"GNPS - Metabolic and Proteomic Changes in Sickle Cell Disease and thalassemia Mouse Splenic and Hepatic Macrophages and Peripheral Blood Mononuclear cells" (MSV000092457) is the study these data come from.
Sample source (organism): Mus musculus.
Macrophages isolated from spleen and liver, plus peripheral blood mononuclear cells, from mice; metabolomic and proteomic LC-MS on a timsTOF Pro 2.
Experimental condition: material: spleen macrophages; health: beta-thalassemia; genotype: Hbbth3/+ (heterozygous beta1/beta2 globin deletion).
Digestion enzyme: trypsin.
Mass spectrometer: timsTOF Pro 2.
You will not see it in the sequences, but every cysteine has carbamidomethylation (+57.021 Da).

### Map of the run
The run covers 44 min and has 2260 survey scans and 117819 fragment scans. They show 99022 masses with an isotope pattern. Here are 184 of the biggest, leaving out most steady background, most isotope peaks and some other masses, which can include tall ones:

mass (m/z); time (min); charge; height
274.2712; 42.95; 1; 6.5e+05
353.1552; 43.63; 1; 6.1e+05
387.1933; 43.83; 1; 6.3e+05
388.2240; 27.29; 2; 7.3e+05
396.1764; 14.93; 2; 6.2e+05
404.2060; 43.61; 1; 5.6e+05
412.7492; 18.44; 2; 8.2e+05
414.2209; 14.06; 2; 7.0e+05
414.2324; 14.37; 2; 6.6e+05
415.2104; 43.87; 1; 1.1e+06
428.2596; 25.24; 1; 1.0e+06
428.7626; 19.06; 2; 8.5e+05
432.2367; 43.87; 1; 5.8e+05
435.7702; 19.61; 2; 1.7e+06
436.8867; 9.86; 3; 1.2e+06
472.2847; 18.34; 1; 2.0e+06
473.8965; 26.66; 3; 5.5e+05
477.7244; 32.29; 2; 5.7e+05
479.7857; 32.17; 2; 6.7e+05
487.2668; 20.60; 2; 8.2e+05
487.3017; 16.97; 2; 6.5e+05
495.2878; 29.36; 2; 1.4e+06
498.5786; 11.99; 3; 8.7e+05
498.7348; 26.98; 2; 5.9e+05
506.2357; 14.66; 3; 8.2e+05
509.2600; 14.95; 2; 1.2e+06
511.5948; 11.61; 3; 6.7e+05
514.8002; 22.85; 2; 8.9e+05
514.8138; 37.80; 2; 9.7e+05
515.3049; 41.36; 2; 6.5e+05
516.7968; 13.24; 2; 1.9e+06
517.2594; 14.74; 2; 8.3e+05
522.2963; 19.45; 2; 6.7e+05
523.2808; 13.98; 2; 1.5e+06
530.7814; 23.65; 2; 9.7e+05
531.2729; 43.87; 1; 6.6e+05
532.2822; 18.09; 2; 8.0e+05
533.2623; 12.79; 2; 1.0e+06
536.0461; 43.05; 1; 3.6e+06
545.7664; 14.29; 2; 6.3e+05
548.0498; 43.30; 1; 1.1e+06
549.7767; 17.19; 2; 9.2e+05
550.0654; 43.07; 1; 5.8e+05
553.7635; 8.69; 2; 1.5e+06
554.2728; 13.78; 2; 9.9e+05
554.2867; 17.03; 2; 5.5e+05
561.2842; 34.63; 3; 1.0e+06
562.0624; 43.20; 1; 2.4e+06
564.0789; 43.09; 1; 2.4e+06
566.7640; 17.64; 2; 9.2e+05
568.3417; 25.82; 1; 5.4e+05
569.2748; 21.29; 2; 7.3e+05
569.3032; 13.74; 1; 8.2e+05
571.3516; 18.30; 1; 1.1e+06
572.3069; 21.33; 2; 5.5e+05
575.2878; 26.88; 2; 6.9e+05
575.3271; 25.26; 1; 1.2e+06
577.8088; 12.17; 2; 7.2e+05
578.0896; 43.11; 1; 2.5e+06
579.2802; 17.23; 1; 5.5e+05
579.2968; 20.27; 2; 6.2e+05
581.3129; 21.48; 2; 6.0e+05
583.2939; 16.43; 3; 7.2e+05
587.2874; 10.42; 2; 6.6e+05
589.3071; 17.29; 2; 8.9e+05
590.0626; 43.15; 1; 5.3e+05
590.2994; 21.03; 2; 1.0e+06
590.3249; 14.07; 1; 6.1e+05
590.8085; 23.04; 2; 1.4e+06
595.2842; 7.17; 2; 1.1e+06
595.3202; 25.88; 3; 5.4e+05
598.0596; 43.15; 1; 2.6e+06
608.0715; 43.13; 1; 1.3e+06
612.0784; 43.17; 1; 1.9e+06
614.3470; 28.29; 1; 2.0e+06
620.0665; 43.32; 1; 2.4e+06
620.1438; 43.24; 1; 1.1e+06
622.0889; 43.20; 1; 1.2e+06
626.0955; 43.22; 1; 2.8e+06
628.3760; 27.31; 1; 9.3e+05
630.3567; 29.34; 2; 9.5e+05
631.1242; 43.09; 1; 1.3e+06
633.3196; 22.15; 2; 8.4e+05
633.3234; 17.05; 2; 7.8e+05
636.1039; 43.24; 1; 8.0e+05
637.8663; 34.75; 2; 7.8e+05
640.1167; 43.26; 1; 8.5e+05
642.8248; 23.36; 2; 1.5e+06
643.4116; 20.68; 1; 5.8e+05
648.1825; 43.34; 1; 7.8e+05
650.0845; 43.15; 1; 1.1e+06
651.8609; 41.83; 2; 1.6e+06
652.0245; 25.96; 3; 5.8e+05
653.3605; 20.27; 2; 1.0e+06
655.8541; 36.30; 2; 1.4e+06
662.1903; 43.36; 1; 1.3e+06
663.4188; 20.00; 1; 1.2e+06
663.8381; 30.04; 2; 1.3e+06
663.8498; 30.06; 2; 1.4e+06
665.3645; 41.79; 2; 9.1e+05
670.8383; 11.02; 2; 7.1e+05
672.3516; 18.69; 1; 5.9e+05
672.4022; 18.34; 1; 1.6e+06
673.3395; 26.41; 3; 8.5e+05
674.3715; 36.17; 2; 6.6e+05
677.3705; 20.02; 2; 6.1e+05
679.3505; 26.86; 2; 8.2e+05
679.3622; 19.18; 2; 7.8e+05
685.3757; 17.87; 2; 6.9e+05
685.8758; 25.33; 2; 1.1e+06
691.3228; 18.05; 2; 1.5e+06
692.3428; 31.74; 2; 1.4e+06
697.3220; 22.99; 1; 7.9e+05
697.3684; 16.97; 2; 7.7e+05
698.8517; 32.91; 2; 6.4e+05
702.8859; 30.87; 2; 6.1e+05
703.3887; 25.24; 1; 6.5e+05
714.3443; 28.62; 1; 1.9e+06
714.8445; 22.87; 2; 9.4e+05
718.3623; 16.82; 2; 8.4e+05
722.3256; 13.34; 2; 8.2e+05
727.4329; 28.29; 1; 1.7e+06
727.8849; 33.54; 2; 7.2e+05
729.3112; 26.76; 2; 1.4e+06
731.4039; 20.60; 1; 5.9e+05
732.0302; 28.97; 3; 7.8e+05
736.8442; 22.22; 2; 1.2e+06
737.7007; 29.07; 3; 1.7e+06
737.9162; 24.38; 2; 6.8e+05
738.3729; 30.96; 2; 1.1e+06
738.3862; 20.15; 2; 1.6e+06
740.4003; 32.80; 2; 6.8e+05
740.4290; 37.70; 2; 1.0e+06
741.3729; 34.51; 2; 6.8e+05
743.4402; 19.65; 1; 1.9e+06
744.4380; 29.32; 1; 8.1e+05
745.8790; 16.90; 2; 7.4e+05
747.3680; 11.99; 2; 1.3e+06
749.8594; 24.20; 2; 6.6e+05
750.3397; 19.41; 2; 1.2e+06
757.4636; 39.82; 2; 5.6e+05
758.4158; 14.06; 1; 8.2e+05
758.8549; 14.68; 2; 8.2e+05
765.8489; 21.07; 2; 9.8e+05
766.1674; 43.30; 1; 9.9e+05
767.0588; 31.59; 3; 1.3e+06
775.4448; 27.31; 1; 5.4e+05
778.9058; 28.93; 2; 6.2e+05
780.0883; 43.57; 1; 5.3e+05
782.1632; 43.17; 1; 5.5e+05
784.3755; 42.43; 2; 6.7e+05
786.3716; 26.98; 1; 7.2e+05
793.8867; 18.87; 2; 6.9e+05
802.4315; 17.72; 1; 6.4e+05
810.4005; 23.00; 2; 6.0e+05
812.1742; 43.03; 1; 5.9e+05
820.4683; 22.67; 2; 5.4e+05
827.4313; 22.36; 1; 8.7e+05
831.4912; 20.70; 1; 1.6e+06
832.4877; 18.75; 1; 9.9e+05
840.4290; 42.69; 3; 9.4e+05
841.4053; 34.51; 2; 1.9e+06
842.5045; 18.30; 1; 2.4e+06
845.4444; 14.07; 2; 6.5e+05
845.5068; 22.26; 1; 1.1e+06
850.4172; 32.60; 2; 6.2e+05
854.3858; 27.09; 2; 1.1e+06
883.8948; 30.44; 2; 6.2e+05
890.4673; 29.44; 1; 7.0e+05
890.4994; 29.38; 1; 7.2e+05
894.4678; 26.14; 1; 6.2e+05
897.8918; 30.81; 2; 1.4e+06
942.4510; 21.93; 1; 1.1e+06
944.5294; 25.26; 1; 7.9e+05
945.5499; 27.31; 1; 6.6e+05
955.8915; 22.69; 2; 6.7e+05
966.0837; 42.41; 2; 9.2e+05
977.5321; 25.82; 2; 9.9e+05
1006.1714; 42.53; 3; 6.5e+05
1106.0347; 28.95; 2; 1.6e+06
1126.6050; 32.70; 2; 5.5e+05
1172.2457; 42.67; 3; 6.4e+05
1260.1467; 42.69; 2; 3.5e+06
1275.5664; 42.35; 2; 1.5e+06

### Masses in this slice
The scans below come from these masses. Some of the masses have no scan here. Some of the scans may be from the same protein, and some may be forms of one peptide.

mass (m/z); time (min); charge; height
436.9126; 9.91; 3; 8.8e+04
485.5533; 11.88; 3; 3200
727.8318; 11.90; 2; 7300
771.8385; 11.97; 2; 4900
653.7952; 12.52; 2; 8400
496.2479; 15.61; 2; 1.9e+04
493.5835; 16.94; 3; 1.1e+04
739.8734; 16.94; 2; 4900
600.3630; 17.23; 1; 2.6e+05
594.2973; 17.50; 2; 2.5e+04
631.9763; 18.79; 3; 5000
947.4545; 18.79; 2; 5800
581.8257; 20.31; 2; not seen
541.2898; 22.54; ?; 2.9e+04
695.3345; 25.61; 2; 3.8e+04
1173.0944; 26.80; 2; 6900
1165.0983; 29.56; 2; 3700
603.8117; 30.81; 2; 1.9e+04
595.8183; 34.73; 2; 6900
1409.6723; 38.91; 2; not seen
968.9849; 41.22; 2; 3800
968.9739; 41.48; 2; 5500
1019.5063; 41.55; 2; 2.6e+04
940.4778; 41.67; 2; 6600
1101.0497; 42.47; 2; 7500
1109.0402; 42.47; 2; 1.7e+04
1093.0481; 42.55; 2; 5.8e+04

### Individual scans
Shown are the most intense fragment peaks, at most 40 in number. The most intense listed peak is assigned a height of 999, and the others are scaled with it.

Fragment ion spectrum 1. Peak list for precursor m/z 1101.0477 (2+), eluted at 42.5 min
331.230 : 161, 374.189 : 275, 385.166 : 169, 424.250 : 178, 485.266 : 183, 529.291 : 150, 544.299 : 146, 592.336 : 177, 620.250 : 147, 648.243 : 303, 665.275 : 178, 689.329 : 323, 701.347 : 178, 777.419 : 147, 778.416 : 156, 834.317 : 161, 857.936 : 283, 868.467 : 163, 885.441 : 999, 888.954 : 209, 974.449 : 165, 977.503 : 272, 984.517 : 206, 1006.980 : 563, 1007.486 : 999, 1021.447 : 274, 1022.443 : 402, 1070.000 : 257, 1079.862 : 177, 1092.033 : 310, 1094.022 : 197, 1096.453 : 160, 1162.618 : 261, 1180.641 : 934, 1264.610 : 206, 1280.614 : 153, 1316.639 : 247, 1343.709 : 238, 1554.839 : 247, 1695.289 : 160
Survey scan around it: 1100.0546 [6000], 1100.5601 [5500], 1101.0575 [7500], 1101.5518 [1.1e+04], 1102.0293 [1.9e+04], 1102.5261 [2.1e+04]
Fragment annotation: 689.329 is y6; 885.441 is y8 +PV; 984.517 is y9 +V; 1180.641 is y11 +PV; 1343.709 is y12 +Y; 777.419 is y14++ +PI; 648.243 is b5; 1021.447 is b8 +PIY; 1316.639 is b11 +PVV; 1162.618 is y11-H2O; 1006.980 is y17-H2O++; 620.250 is a5; 1092.033 is precursor-H2O++; 1007.486 is y17-H2O++ M+1
Top hit: VAW(+15.99)DCPIYPVVPVHLDGTF
Estimated confidence: doubtful, 35%
Runners-up: other, leaning, 65%

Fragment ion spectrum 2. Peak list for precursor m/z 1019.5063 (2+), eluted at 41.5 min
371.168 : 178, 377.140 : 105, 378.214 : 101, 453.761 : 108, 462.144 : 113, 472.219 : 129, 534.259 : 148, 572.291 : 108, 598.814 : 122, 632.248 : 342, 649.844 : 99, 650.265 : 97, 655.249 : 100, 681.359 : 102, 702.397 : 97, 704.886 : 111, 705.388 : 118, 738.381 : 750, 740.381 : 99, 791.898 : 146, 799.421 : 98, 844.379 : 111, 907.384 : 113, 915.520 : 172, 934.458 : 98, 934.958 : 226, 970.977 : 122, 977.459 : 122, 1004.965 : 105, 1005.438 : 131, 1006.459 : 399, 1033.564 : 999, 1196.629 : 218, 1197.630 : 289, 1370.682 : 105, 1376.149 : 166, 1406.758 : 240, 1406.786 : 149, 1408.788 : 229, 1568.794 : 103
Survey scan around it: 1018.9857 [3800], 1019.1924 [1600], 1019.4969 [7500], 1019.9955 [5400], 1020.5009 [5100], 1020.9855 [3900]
Fragment annotation: 738.381 is y7; 1033.564 is y10 +PVV; 1196.629 is y11 +Y; 598.814 is y11++; 1406.758 is y13 +PI; 934.458 is y16++ +WDC; 472.219 is b4; 632.248 is b5 +C; 1005.438 is b8 +PIY; 462.144 is int WDC; 1197.630 is y11 M+1
Top hit: VAWDCPIYPVVPVHLDGT
Estimated confidence: fairly confident, 90%

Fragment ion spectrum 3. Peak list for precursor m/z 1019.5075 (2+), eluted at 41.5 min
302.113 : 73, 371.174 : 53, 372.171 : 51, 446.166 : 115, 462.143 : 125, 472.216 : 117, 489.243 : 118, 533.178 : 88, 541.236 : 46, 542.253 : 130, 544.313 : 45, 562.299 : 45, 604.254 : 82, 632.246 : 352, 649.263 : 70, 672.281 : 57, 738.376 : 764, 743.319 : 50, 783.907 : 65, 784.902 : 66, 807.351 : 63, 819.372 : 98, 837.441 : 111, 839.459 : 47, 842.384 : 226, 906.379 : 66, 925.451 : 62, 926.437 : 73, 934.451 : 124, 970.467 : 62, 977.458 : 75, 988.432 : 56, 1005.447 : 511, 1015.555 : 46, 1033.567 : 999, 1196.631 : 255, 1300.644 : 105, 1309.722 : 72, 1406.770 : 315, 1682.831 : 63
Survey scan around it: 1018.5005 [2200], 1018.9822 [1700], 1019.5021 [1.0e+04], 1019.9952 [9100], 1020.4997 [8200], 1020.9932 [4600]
Same precursor as scan 2 and at about the same time. Shared peaks include scan 2's b4, b5, b8, y7, y10, y11, y13 and y16++.
Fragment annotation: 542.253 is y5; 738.376 is y7 +PV; 837.441 is y8 +V; 1033.567 is y10 +PV; 1196.631 is y11 +Y; 1309.722 is y12 +I; 1406.770 is y13 +P; 783.907 is y14++ +C; 934.451 is y16++ +WD; 472.216 is b4; 632.246 is b5 +C; 842.384 is b7 +PI; 1005.447 is b8 +Y; 1300.644 is b11 +PVV; 1015.555 is y10-H2O; 925.451 is y16-H2O++; 604.254 is a5; 977.458 is a8; 302.113 is int WD; 371.174 is int CPI; 462.143 is int WDC; 533.178 is int AWDC; 562.299 is int PVHLD
Top hit: VAWDCPIYPVVPVHLDGT
Estimated confidence: confident, 99%

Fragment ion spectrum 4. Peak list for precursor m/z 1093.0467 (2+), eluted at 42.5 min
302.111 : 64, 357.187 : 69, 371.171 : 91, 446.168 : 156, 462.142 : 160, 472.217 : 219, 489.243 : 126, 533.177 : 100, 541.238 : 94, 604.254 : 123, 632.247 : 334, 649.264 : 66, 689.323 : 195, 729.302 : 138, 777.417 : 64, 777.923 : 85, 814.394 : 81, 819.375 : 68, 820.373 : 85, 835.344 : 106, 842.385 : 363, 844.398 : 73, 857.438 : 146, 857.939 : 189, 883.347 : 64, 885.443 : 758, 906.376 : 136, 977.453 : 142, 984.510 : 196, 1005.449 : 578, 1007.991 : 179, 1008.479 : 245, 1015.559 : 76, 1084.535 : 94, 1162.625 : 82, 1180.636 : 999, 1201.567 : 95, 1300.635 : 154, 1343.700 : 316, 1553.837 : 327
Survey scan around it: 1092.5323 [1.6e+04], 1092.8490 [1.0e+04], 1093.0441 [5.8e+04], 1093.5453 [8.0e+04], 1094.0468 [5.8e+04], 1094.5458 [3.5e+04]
Compared with scan 3, this peptide measures about 147.08 Da heavier. The peaks in common include that scan's b4, b5, b7, b8 and b11. Moved by the same mass: scan 3's y5 to 689.323 (y6 here), y7 to 885.443 (y8 here), y8 to 984.510 (y9 here), y10 to 1180.636 (y11 here), y11 to 1343.700 (y12 here).
Fragment annotation: 689.323 is y6; 885.443 is y8 +PV; 984.510 is y9 +V; 1180.636 is y11 +PV; 1343.700 is y12 +Y; 1553.837 is y14 +PI; 777.417 is y14++; 857.438 is y15++ +C; 1007.991 is y17++ +WD; 357.187 is b3 +VAW; 472.217 is b4 +D; 632.247 is b5 +C; 729.302 is b6 +P; 842.385 is b7 +I; 1005.449 is b8 +Y; 1201.567 is b10 +PV; 1300.635 is b11 +V; 1162.625 is y11-H2O; 604.254 is a5; 814.394 is a7; 977.453 is a8; 1084.535 is precursor-NH3++; 302.111 is int WD; 371.171 is int CPI; 462.142 is int WDC; 533.177 is int AWDC; 777.923 is y14++ M+1; 857.939 is y15++ M+1
Top hit: VAWDCPIYPVVPVHLDGTF
Estimated confidence: confident, 99%

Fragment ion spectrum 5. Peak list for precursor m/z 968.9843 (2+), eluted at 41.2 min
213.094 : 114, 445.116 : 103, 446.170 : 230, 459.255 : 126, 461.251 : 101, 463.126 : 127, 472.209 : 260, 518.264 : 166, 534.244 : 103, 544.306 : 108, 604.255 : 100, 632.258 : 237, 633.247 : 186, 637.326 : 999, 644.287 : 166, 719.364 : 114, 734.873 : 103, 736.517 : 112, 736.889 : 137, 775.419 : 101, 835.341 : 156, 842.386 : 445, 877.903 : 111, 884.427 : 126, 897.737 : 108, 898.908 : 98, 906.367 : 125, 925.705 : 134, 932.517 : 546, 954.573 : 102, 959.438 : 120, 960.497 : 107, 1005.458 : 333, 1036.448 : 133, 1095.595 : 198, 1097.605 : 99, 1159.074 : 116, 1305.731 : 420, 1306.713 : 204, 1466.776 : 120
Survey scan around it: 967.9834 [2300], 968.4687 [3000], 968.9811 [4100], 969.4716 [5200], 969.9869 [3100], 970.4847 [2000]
Relative to scan 2, this peptide measures about 101.04 Da lighter. The peaks in common include scan 2's b5 and b8. Shifted by that mass: that scan's y7 to 637.326 (y6 here), y10 to 932.517 (y9 here), y11 to 1095.595 (y10 here), y13 to 1305.731 (y12 here).
Fragment annotation: 637.326 is y6; 932.517 is y9 +PVV; 1095.595 is y10 +Y; 1305.731 is y12 +PI; 632.258 is b5; 842.386 is b7 +PI; 1005.458 is b8 +Y; 604.255 is a5; 960.497 is precursor-NH3++; 534.244 is int CPIY
Top hit: VAWDCPIYPVVPVHLDG
Estimated confidence: fairly confident, 85%
Runners-up: other, doubtful, 15%

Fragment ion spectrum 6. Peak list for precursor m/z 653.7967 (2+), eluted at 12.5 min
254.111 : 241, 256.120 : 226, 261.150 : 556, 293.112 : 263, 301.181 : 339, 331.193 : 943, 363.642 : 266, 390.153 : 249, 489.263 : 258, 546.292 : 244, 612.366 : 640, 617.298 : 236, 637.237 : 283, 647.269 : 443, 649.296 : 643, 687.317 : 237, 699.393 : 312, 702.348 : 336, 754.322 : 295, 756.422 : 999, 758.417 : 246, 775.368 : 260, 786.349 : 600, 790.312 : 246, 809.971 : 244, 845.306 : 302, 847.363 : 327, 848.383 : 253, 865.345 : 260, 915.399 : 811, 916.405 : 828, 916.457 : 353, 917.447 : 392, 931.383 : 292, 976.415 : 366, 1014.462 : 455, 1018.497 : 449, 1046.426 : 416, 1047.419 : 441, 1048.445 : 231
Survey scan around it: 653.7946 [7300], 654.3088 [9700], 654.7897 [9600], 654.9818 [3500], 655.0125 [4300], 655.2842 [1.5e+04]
Fragment annotation: 331.193 is y3 +PSK; 612.366 is y6 +PAL; 699.393 is y7 +S; 756.422 is y8 +G; 916.457 is y9 +C; 976.415 is b10; 845.306 is b9-H2O
Top hit: SSDTCGSPALPSK
Estimated confidence: fairly confident, 90%

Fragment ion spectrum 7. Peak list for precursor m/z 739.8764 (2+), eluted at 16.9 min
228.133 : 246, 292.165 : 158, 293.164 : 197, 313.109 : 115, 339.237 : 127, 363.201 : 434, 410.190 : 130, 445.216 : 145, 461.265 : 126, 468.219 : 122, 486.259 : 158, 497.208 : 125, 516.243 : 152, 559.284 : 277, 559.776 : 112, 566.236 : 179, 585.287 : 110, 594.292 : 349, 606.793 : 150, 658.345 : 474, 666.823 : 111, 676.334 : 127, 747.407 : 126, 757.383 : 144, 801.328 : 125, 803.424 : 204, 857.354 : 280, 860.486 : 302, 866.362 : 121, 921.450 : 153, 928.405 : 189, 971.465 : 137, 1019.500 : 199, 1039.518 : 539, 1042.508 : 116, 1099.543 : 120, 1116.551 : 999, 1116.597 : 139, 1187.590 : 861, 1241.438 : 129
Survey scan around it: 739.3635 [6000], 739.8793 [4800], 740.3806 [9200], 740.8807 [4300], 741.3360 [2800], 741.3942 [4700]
Fragment annotation: 803.424 is y6; 1019.500 is y8 +TD; 1116.551 is y9 +P; 1187.590 is y10 +A; 594.292 is y10++; 658.345 is y11++ +K; 292.165 is b2 +YK; 363.201 is b3 +A; 676.334 is b6 +PTD; 666.823 is b11++; 585.287 is y10-H2O++
Top hit: YKAPTDHCFVLK
Estimated confidence: confident, 99%

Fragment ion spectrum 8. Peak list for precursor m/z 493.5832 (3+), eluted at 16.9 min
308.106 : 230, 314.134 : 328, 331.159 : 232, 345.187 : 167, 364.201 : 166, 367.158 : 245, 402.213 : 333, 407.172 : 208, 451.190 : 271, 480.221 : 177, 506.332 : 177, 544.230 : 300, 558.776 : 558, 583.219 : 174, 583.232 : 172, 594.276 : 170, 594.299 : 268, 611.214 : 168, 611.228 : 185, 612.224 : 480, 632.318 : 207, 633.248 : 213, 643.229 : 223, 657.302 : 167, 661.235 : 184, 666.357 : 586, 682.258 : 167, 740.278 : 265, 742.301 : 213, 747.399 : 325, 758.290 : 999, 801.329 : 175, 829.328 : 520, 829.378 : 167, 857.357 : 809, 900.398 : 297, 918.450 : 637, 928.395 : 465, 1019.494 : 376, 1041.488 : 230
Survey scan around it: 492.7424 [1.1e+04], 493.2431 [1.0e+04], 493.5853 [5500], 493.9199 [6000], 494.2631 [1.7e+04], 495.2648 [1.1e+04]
Fragment annotation: 506.332 is y4; 666.357 is y5 +C; 402.213 is y6++ +H; 918.450 is y7 +D; 1019.494 is y8 +T; 558.776 is y9++ +P; 594.299 is y10++ +A; 345.187 is b3-H2O; 314.134 is int PTD; 407.172 is int CFV; 451.190 is int PTDH; 544.230 is int HCFV; 758.290 is int PTDHCF
Top hit: YKAPTDHCFVLK
Estimated confidence: confident, 99%

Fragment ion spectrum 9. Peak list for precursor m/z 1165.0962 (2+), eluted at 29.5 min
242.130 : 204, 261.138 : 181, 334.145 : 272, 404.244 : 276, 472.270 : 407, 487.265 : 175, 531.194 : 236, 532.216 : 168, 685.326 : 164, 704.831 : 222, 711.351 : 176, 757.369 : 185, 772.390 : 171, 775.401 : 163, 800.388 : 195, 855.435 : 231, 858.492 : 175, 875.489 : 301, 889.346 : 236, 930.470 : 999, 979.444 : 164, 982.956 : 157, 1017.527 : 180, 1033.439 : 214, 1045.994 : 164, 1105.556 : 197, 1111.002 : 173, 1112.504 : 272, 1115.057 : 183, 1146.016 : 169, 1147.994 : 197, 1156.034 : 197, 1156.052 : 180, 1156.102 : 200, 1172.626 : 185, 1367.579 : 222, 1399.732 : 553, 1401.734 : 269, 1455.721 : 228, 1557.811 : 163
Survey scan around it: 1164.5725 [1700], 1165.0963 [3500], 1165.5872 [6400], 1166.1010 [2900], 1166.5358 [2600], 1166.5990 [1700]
Fragment annotation: 404.244 is y4; 875.489 is y9; 1399.732 is y14; 1557.811 is y16 +GT; 772.390 is b7; 930.470 is b9 +GT; 1156.102 is precursor-H2O++
Top hit: WTNLGTVGTPMPAQPSTVSSGLK
Estimated confidence: tentative, 60%
Runners-up: other, tentative, 40%

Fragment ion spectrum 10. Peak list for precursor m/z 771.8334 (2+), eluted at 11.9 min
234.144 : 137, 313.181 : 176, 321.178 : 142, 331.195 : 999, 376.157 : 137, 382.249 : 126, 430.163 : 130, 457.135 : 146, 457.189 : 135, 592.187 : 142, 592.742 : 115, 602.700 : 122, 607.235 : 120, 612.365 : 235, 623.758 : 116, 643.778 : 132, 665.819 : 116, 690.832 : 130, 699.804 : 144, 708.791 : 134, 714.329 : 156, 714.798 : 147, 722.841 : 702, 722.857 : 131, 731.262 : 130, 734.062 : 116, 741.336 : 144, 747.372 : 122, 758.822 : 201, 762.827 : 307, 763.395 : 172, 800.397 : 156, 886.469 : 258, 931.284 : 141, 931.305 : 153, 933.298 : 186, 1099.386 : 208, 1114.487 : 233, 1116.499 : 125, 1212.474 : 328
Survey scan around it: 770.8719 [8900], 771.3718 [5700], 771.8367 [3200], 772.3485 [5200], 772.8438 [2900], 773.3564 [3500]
Fragment annotation: 234.144 is y2 +SK; 331.195 is y3 +P; 612.365 is y6 +PAL; 931.305 is b8; 1099.386 is b10 +PA; 1212.474 is b11 +L; 313.181 is y3-H2O; 1114.487 is b11-H3PO4; 722.841 is precursor-H3PO4++; 762.827 is precursor-H2O++
Top hit: RSS(+79.97)DTCGSPALPSK
Estimated confidence: doubtful, 35%
Runners-up: RS(+79.97)SDTCGSPALPSK, doubtful, 20%; other, tentative, 45%

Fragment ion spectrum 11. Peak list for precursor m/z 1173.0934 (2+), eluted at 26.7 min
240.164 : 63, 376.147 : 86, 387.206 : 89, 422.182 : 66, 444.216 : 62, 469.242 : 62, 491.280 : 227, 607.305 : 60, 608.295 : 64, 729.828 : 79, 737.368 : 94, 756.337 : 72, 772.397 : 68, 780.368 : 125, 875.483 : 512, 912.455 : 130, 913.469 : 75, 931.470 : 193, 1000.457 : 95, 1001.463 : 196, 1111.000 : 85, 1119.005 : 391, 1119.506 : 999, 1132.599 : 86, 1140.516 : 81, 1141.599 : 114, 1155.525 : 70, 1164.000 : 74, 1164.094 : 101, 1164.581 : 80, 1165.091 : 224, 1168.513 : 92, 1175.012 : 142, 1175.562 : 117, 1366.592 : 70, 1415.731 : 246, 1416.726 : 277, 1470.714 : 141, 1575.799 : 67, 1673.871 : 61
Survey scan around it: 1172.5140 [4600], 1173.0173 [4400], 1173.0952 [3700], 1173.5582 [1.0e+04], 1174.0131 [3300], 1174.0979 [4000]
Fragment annotation: 491.280 is y5; 875.483 is y9; 1415.731 is y14; 772.397 is b7; 1470.714 is b14; 912.455 is b9-H2O; 1164.094 is precursor-H2O++; 1164.581 is precursor-NH3++; 1416.726 is y14 M+1
Top hit: WTNLGTVGTPM(+15.99)PAQPSTVSSGLK
Estimated confidence: tentative, 60%
Runners-up: other, tentative, 40%

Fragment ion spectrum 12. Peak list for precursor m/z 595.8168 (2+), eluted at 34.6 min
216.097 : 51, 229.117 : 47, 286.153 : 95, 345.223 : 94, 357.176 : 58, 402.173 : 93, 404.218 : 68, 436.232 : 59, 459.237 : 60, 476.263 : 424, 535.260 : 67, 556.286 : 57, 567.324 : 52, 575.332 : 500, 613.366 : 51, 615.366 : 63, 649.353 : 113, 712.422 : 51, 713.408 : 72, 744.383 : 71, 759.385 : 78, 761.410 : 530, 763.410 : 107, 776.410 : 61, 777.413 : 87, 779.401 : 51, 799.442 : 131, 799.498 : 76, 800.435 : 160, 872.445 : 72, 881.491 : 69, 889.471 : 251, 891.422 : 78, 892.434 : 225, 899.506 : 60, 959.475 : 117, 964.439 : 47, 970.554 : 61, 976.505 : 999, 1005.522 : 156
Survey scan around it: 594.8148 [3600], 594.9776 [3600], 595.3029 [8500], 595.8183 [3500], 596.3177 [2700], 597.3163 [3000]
Fragment annotation: 345.223 is y3 +GIR; 476.263 is y4 +M; 575.332 is y5 +V; 761.410 is y6 +W; 889.471 is y7 +Q; 976.505 is y8 +S; 459.237 is y4-NH3; 744.383 is y6-NH3; 872.445 is y7-NH3; 959.475 is y8-NH3; 216.097 is int SQ; 286.153 is int WV; 402.173 is int SQW
Top hit: TLSQWVMGIR
Estimated confidence: confident, 99%

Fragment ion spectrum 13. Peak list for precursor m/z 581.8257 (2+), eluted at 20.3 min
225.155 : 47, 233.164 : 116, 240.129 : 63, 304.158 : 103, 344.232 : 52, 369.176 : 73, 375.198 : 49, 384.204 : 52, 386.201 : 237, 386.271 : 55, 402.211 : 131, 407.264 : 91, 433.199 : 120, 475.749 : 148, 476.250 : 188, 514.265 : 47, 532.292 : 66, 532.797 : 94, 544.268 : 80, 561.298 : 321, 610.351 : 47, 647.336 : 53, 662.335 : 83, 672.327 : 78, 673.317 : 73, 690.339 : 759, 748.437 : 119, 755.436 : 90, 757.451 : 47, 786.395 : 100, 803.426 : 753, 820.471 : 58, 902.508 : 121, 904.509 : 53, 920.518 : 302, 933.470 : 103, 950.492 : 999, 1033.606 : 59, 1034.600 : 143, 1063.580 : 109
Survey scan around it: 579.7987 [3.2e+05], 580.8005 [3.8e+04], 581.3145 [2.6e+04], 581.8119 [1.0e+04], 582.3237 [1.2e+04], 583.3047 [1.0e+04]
Fragment annotation: 304.158 is y2 +ER; 433.199 is y3 +E; 561.298 is y4 +K; 690.339 is y5 +E; 803.426 is y6 +L; 402.211 is y6++; 950.492 is y7 +F; 475.749 is y7++; 1063.580 is y8 +L; 532.292 is y8++; 544.268 is y4-NH3; 672.327 is y5-H2O; 673.317 is y5-NH3; 786.395 is y6-NH3; 933.470 is y7-NH3
Top hit: VLFLEKEER
Estimated confidence: confident, 99%
Likely interfering peptide: KLTANVQFIK (2+), giving 407.264 is y3; 748.437 is y6; 755.436 is b7; 902.508 is b8; 920.518 is y8; 1033.606 is y9

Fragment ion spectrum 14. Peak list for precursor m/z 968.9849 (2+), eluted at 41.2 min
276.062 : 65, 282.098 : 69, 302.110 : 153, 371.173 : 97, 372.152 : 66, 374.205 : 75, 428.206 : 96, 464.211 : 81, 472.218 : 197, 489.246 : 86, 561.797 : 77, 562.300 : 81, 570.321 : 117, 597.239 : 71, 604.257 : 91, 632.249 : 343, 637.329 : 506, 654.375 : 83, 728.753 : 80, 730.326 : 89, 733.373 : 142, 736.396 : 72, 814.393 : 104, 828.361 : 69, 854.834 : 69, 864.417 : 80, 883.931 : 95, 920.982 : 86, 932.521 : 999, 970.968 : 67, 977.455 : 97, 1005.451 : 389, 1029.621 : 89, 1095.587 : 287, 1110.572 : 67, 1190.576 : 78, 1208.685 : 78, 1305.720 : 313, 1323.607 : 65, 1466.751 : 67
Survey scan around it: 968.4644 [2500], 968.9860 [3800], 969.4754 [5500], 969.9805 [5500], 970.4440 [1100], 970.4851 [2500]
Same precursor as scan 5 and at about the same time. The peaks in common include that scan's b5, b8, y6, y9, y10 and y12.
Fragment annotation: 637.329 is y6; 736.396 is y7 +V; 932.521 is y9 +PV; 1095.587 is y10 +Y; 1305.720 is y12 +PI; 733.373 is y13++ +C; 883.931 is y15++ +WD; 472.218 is b4; 632.249 is b5 +C; 1005.451 is b8 +PIY; 604.257 is a5; 977.455 is a8; 371.173 is int CPI; 374.205 is int PIY; 562.300 is int PVHLD
Top hit: VAWDCPIYPVVPVHLDG
Estimated confidence: confident, 99%

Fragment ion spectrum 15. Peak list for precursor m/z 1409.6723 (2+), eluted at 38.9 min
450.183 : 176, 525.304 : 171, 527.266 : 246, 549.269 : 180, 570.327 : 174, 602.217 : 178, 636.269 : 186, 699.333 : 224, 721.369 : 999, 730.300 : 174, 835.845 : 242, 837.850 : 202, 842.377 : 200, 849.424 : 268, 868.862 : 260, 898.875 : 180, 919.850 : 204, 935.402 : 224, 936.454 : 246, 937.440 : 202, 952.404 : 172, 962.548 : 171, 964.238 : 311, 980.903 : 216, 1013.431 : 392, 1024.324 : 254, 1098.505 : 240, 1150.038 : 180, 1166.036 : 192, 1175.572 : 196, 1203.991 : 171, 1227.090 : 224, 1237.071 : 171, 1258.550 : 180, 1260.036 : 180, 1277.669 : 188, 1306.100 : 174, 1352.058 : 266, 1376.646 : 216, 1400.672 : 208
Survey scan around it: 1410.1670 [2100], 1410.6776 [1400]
Fragment annotation: 721.369 is y6; 849.424 is y7 +Q; 936.454 is y8 +S; 549.269 is b5; 1098.505 is b10; 937.440 is b8-NH3; 1400.672 is precursor-H2O++
Top hit: ISFNSYELGSLQVEDEASQPFCAVK
Estimated confidence: tentative, 60%
Runners-up: other, tentative, 40%

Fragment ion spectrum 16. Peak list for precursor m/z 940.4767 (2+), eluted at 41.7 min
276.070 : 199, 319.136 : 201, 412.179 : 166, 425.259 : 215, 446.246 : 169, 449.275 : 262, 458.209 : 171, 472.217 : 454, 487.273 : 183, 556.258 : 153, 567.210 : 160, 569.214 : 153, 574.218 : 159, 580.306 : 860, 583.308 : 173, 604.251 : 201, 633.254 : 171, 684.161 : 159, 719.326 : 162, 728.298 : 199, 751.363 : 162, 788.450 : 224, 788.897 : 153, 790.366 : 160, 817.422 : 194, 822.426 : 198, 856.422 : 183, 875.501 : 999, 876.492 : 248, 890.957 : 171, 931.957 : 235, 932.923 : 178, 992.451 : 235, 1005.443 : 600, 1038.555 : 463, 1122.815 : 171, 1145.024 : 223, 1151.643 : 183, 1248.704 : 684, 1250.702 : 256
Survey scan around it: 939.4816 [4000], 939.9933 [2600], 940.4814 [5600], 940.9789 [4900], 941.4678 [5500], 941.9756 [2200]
Compared with scan 5, the neutral mass is about 57.02 Da lighter. The peaks in common include scan 5's b8. Moved by the same mass: scan 5's y6 to 580.306 (y5 here), y9 to 875.501 (y8 here), y12 to 1248.704 (y11 here).
Fragment annotation: 580.306 is y5; 875.501 is y8 +PVV; 1038.555 is y9 +Y; 1151.643 is y10 +I; 1248.704 is y11 +P; 890.957 is y15++; 472.217 is b4; 1005.443 is b8; 817.422 is b14++; 931.957 is precursor-NH3++
Top hit: VAWDCPIYPVVPVHLD
Estimated confidence: confident, 99%

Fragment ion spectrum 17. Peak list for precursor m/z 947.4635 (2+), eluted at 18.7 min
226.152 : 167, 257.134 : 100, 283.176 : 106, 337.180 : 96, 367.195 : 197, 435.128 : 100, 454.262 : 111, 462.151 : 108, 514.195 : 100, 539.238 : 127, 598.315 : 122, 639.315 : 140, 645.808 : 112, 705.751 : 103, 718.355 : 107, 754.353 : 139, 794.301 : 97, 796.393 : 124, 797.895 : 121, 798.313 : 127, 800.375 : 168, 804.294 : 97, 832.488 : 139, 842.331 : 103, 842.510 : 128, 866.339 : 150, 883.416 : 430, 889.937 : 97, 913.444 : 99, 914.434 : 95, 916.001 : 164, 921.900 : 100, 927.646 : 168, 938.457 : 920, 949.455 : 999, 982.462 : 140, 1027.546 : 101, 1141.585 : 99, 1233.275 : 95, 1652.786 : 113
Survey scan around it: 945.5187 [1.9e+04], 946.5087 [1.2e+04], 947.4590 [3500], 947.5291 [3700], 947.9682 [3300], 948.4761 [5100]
Fragment annotation: 367.195 is y3 +YGK; 639.315 is y6 +NGT; 883.416 is y17++; 226.152 is b2 +KP; 454.262 is b4 +EV; 598.315 is b6 +SG; 800.375 is b8 +SD; 913.444 is b9 +I; 1141.585 is b11 +LD; 337.180 is b3-H2O; 938.457 is precursor-H2O++
Top hit: KPEVSGSDILDNNGTYGK
Estimated confidence: fairly confident, 90%

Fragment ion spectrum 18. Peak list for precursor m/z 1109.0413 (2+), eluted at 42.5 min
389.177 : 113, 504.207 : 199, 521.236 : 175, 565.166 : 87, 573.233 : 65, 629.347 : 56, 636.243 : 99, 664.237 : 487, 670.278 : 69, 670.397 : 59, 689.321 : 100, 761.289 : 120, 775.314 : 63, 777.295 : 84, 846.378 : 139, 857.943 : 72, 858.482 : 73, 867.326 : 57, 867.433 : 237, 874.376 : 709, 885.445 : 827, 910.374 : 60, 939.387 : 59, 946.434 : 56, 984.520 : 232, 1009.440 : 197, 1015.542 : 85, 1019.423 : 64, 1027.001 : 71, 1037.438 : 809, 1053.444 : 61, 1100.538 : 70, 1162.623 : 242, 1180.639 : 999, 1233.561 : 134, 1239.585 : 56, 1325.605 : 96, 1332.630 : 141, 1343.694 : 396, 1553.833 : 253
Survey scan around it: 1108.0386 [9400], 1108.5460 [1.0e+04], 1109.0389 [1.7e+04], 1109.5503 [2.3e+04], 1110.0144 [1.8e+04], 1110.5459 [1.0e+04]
Compared with scan 4, this peptide measures about 31.99 Da heavier. Shared peaks include that scan's y6, y8, y9, y11, y12 and y14. Moved by the same mass: scan 4's b3 to 389.177, b4 to 504.207, b5 to 664.237, b6 to 761.289, b7 to 874.376.
Fragment annotation: 689.321 is y6; 885.445 is y8 +PV; 984.520 is y9 +V; 1180.639 is y11 +PV; 1343.694 is y12 +Y; 1553.833 is y14 +PI; 389.177 is b3 +VAW(+31.99); 504.207 is b4 +D; 664.237 is b5 +C; 761.289 is b6 +P; 874.376 is b7 +I; 1037.438 is b8 +Y; 1233.561 is b10 +PV; 1332.630 is b11 +V; 867.433 is y8-H2O; 1162.623 is y11-H2O; 1019.423 is b8-H2O; 636.243 is a5; 846.378 is a7; 1009.440 is a8; 565.166 is int AW(+31.99)DC
Top hit: VAW(+31.99)DCPIYPVVPVHLDGTF
Estimated confidence: fairly confident, 85%
Runners-up: other, doubtful, 15%

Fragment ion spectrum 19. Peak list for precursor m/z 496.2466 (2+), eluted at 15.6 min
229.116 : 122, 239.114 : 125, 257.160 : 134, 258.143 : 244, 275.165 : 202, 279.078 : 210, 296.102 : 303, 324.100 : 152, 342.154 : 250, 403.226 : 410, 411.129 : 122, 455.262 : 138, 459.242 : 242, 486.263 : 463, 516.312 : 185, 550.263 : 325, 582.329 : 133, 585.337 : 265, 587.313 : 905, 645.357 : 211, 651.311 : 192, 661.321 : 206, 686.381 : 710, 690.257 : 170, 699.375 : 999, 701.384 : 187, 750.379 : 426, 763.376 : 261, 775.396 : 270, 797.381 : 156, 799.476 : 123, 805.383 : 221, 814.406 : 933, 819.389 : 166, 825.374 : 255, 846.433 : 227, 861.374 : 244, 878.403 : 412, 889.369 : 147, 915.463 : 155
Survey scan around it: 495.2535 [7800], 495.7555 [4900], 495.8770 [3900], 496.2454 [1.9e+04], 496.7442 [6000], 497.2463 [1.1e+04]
Fragment annotation: 403.226 is y3 +LDR; 550.263 is y4 +M(+15.99); 763.376 is y6 +NV; 878.403 is y7 +D; 229.116 is b2 +LD; 486.263 is y4-CH4SO; 585.337 is y5-CH4SO; 699.375 is y6-CH4SO; 814.406 is y7-CH4SO; 861.374 is y7-NH3
Top hit: LDNVM(+15.99)LDR
Estimated confidence: confident, 99%

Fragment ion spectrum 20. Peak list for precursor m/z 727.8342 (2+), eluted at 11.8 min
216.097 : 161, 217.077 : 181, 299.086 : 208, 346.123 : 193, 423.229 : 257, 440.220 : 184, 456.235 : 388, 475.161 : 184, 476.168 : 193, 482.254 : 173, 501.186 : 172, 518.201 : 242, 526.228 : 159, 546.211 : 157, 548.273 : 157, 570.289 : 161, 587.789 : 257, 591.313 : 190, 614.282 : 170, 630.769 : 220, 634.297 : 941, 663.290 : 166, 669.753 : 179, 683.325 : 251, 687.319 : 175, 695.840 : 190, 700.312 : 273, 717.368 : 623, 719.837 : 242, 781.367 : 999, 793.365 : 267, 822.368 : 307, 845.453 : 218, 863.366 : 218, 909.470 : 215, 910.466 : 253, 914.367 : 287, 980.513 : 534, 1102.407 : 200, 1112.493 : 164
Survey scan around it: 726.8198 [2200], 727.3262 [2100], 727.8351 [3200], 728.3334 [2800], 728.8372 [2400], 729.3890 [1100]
Fragment annotation: 634.297 is y5; 781.367 is y6 +F; 909.470 is y7 +K; 980.513 is y8 +A; 346.123 is b3 +SEE; 475.161 is b4 +E; 546.211 is b5 +A; 717.368 is y6-CH4SO
Top hit: SEEEAKFPTM(+15.99)NR
Estimated confidence: fairly confident, 90%

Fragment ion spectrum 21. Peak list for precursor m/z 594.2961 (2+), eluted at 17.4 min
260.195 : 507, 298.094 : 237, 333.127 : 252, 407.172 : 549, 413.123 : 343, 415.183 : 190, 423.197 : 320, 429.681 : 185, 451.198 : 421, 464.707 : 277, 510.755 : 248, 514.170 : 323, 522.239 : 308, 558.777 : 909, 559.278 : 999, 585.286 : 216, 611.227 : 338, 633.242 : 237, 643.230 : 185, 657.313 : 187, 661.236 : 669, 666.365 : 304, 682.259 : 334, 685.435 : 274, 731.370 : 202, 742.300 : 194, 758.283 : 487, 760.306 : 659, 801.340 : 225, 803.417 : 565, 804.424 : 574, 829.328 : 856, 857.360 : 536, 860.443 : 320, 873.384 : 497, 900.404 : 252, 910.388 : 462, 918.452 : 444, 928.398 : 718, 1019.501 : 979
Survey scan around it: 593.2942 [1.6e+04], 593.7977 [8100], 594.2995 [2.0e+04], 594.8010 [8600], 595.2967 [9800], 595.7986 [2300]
Relative to scan 8, this peptide measures about 291.15 Da lighter. The peaks in common include that scan's y5, y7, y8 and y9++.
Fragment annotation: 260.195 is y2 +LK; 666.365 is y5 +CFV; 803.417 is y6 +H; 918.452 is y7 +D; 1019.501 is y8 +T; 558.777 is y9++ +P; 522.239 is b5; 682.259 is b6 +C; 829.328 is b7 +F; 928.398 is b8 +V; 464.707 is b8++; 910.388 is b8-H2O; 900.404 is a8; 585.286 is precursor-H2O++; 298.094 is int HC; 407.172 is int CFV; 413.123 is int DHC; 514.170 is int TDHC; 611.227 is int PTDHC; 559.278 is y9++ M+1; 804.424 is y6 M+1
Top hit: APTDHCFVLK
Estimated confidence: confident, 99%

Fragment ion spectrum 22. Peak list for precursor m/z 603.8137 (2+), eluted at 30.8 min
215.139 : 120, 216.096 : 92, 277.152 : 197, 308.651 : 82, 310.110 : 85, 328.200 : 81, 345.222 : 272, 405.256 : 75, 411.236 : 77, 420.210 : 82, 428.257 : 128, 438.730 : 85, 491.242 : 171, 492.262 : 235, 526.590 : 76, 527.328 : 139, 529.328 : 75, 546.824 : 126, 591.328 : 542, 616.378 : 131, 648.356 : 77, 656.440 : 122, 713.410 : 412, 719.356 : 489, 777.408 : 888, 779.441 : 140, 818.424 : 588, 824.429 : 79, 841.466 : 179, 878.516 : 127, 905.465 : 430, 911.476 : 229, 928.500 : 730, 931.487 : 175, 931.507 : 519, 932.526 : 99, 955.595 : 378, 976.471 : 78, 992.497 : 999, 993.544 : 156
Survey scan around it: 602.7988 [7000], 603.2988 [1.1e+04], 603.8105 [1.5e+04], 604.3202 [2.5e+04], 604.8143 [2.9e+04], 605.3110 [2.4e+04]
Compared with scan 12, this peptide measures about 15.99 Da heavier. Recurring here: scan 12's y3. Moved by the same mass: that scan's y4 to 492.262, y5 to 591.328, y6 to 777.408, y7 to 905.465, y8 to 992.497.
Fragment annotation: 345.222 is y3 +GIR; 492.262 is y4 +M(+15.99); 591.328 is y5 +V; 777.408 is y6 +W; 905.465 is y7 +Q; 992.497 is y8 +S; 215.139 is b2 +TL; 328.200 is y3-NH3; 527.328 is y5-CH4SO; 713.410 is y6-CH4SO; 841.466 is y7-CH4SO; 928.500 is y8-CH4SO
Top hit: TLSQWVM(+15.99)GIR
Estimated confidence: confident, 99%

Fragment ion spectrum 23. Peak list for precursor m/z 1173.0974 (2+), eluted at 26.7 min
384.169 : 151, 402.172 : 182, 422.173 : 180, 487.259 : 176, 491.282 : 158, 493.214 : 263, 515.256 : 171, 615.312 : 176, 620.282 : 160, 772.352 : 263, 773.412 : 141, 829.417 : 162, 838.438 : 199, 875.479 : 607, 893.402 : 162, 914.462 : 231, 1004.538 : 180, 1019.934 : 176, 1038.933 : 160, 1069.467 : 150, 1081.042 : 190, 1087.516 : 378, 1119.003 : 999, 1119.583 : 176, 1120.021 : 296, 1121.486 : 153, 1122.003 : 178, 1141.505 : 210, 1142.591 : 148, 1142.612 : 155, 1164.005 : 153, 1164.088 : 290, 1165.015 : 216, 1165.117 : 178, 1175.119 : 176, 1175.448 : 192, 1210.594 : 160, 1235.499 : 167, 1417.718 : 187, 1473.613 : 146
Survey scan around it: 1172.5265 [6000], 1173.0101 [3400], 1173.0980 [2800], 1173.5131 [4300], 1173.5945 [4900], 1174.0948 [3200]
Fragment annotation: 491.282 is y5; 875.479 is y9; 402.172 is b3 +WTN; 515.256 is b4 +L; 829.417 is b8; 384.169 is b3-H2O; 1164.088 is precursor-H2O++
Top hit: WTNLGTVGTPM(+15.99)PAQPSTVSSGLK
Estimated confidence: tentative, 60%
Runners-up: other, tentative, 40%

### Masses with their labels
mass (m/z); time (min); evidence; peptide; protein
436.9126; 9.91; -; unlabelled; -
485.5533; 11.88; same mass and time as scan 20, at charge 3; SEEEAKFPTM(+15.99)NR; Prkcd
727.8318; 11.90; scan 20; SEEEAKFPTM(+15.99)NR; Prkcd
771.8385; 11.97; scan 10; RSS(+79.97)DTCGSPALPSK (only a guess); Apbb1ip, if the peptide is right
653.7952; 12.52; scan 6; SSDTCGSPALPSK; Apbb1ip
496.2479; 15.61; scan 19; LDNVM(+15.99)LDR; Prkcd
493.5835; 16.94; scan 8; YKAPTDHCFVLK; Apbb1ip
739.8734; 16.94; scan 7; YKAPTDHCFVLK; Apbb1ip
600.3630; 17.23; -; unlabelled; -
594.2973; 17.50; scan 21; APTDHCFVLK; Apbb1ip
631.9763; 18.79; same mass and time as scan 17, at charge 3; KPEVSGSDILDNNGTYGK; Prkcd
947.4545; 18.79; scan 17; KPEVSGSDILDNNGTYGK; Prkcd
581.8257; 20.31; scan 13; VLFLEKEER; Apbb1ip
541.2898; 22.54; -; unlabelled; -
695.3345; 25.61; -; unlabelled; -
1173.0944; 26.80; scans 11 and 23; WTNLGTVGTPM(+15.99)PAQPSTVSSGLK (uncertain); Apbb1ip, if the peptide is right
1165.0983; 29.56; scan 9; WTNLGTVGTPMPAQPSTVSSGLK (uncertain); Apbb1ip, if the peptide is right
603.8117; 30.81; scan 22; TLSQWVM(+15.99)GIR; Apbb1ip
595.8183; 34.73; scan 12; TLSQWVMGIR; Apbb1ip
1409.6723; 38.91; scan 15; ISFNSYELGSLQVEDEASQPFCAVK (uncertain); Prkcd, if the peptide is right
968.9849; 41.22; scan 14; VAWDCPIYPVVPVHLDG; Ear6
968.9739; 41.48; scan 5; VAWDCPIYPVVPVHLDG; Ear6
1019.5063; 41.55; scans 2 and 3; VAWDCPIYPVVPVHLDGT; Ear6
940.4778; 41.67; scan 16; VAWDCPIYPVVPVHLD; Ear6
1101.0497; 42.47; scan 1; VAW(+15.99)DCPIYPVVPVHLDGTF (only a guess); Ear6, if the peptide is right
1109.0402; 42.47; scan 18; VAW(+31.99)DCPIYPVVPVHLDGTF; Ear6
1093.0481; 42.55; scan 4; VAWDCPIYPVVPVHLDGTF; Ear6

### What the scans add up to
- Scans 2, 3, 4, 5, 14, 16 and 18: 4 peptides of Ear6 protein (Ear6, Q923L7). These scans cover residues 137-155 of its 155 residues. Scan 1 may belong here too.
- Scans 6, 7, 8, 12, 13, 21 and 22: 5 peptides of Amyloid beta A4 precursor protein-binding family B member 1-interacting protein (Apbb1ip, Q8R5A3). These scans cover residues 258-266, 377-388, 409-418 and 531-543 of its 670 residues. Scans 9, 10, 11 and 23 may belong here too.
- Scans 17, 19 and 20: 3 peptides of Protein kinase C delta type (Prkcd, P28867). These scans cover residues 133-144, 317-334 and 474-481 of its 674 residues. Scan 15 may belong here too.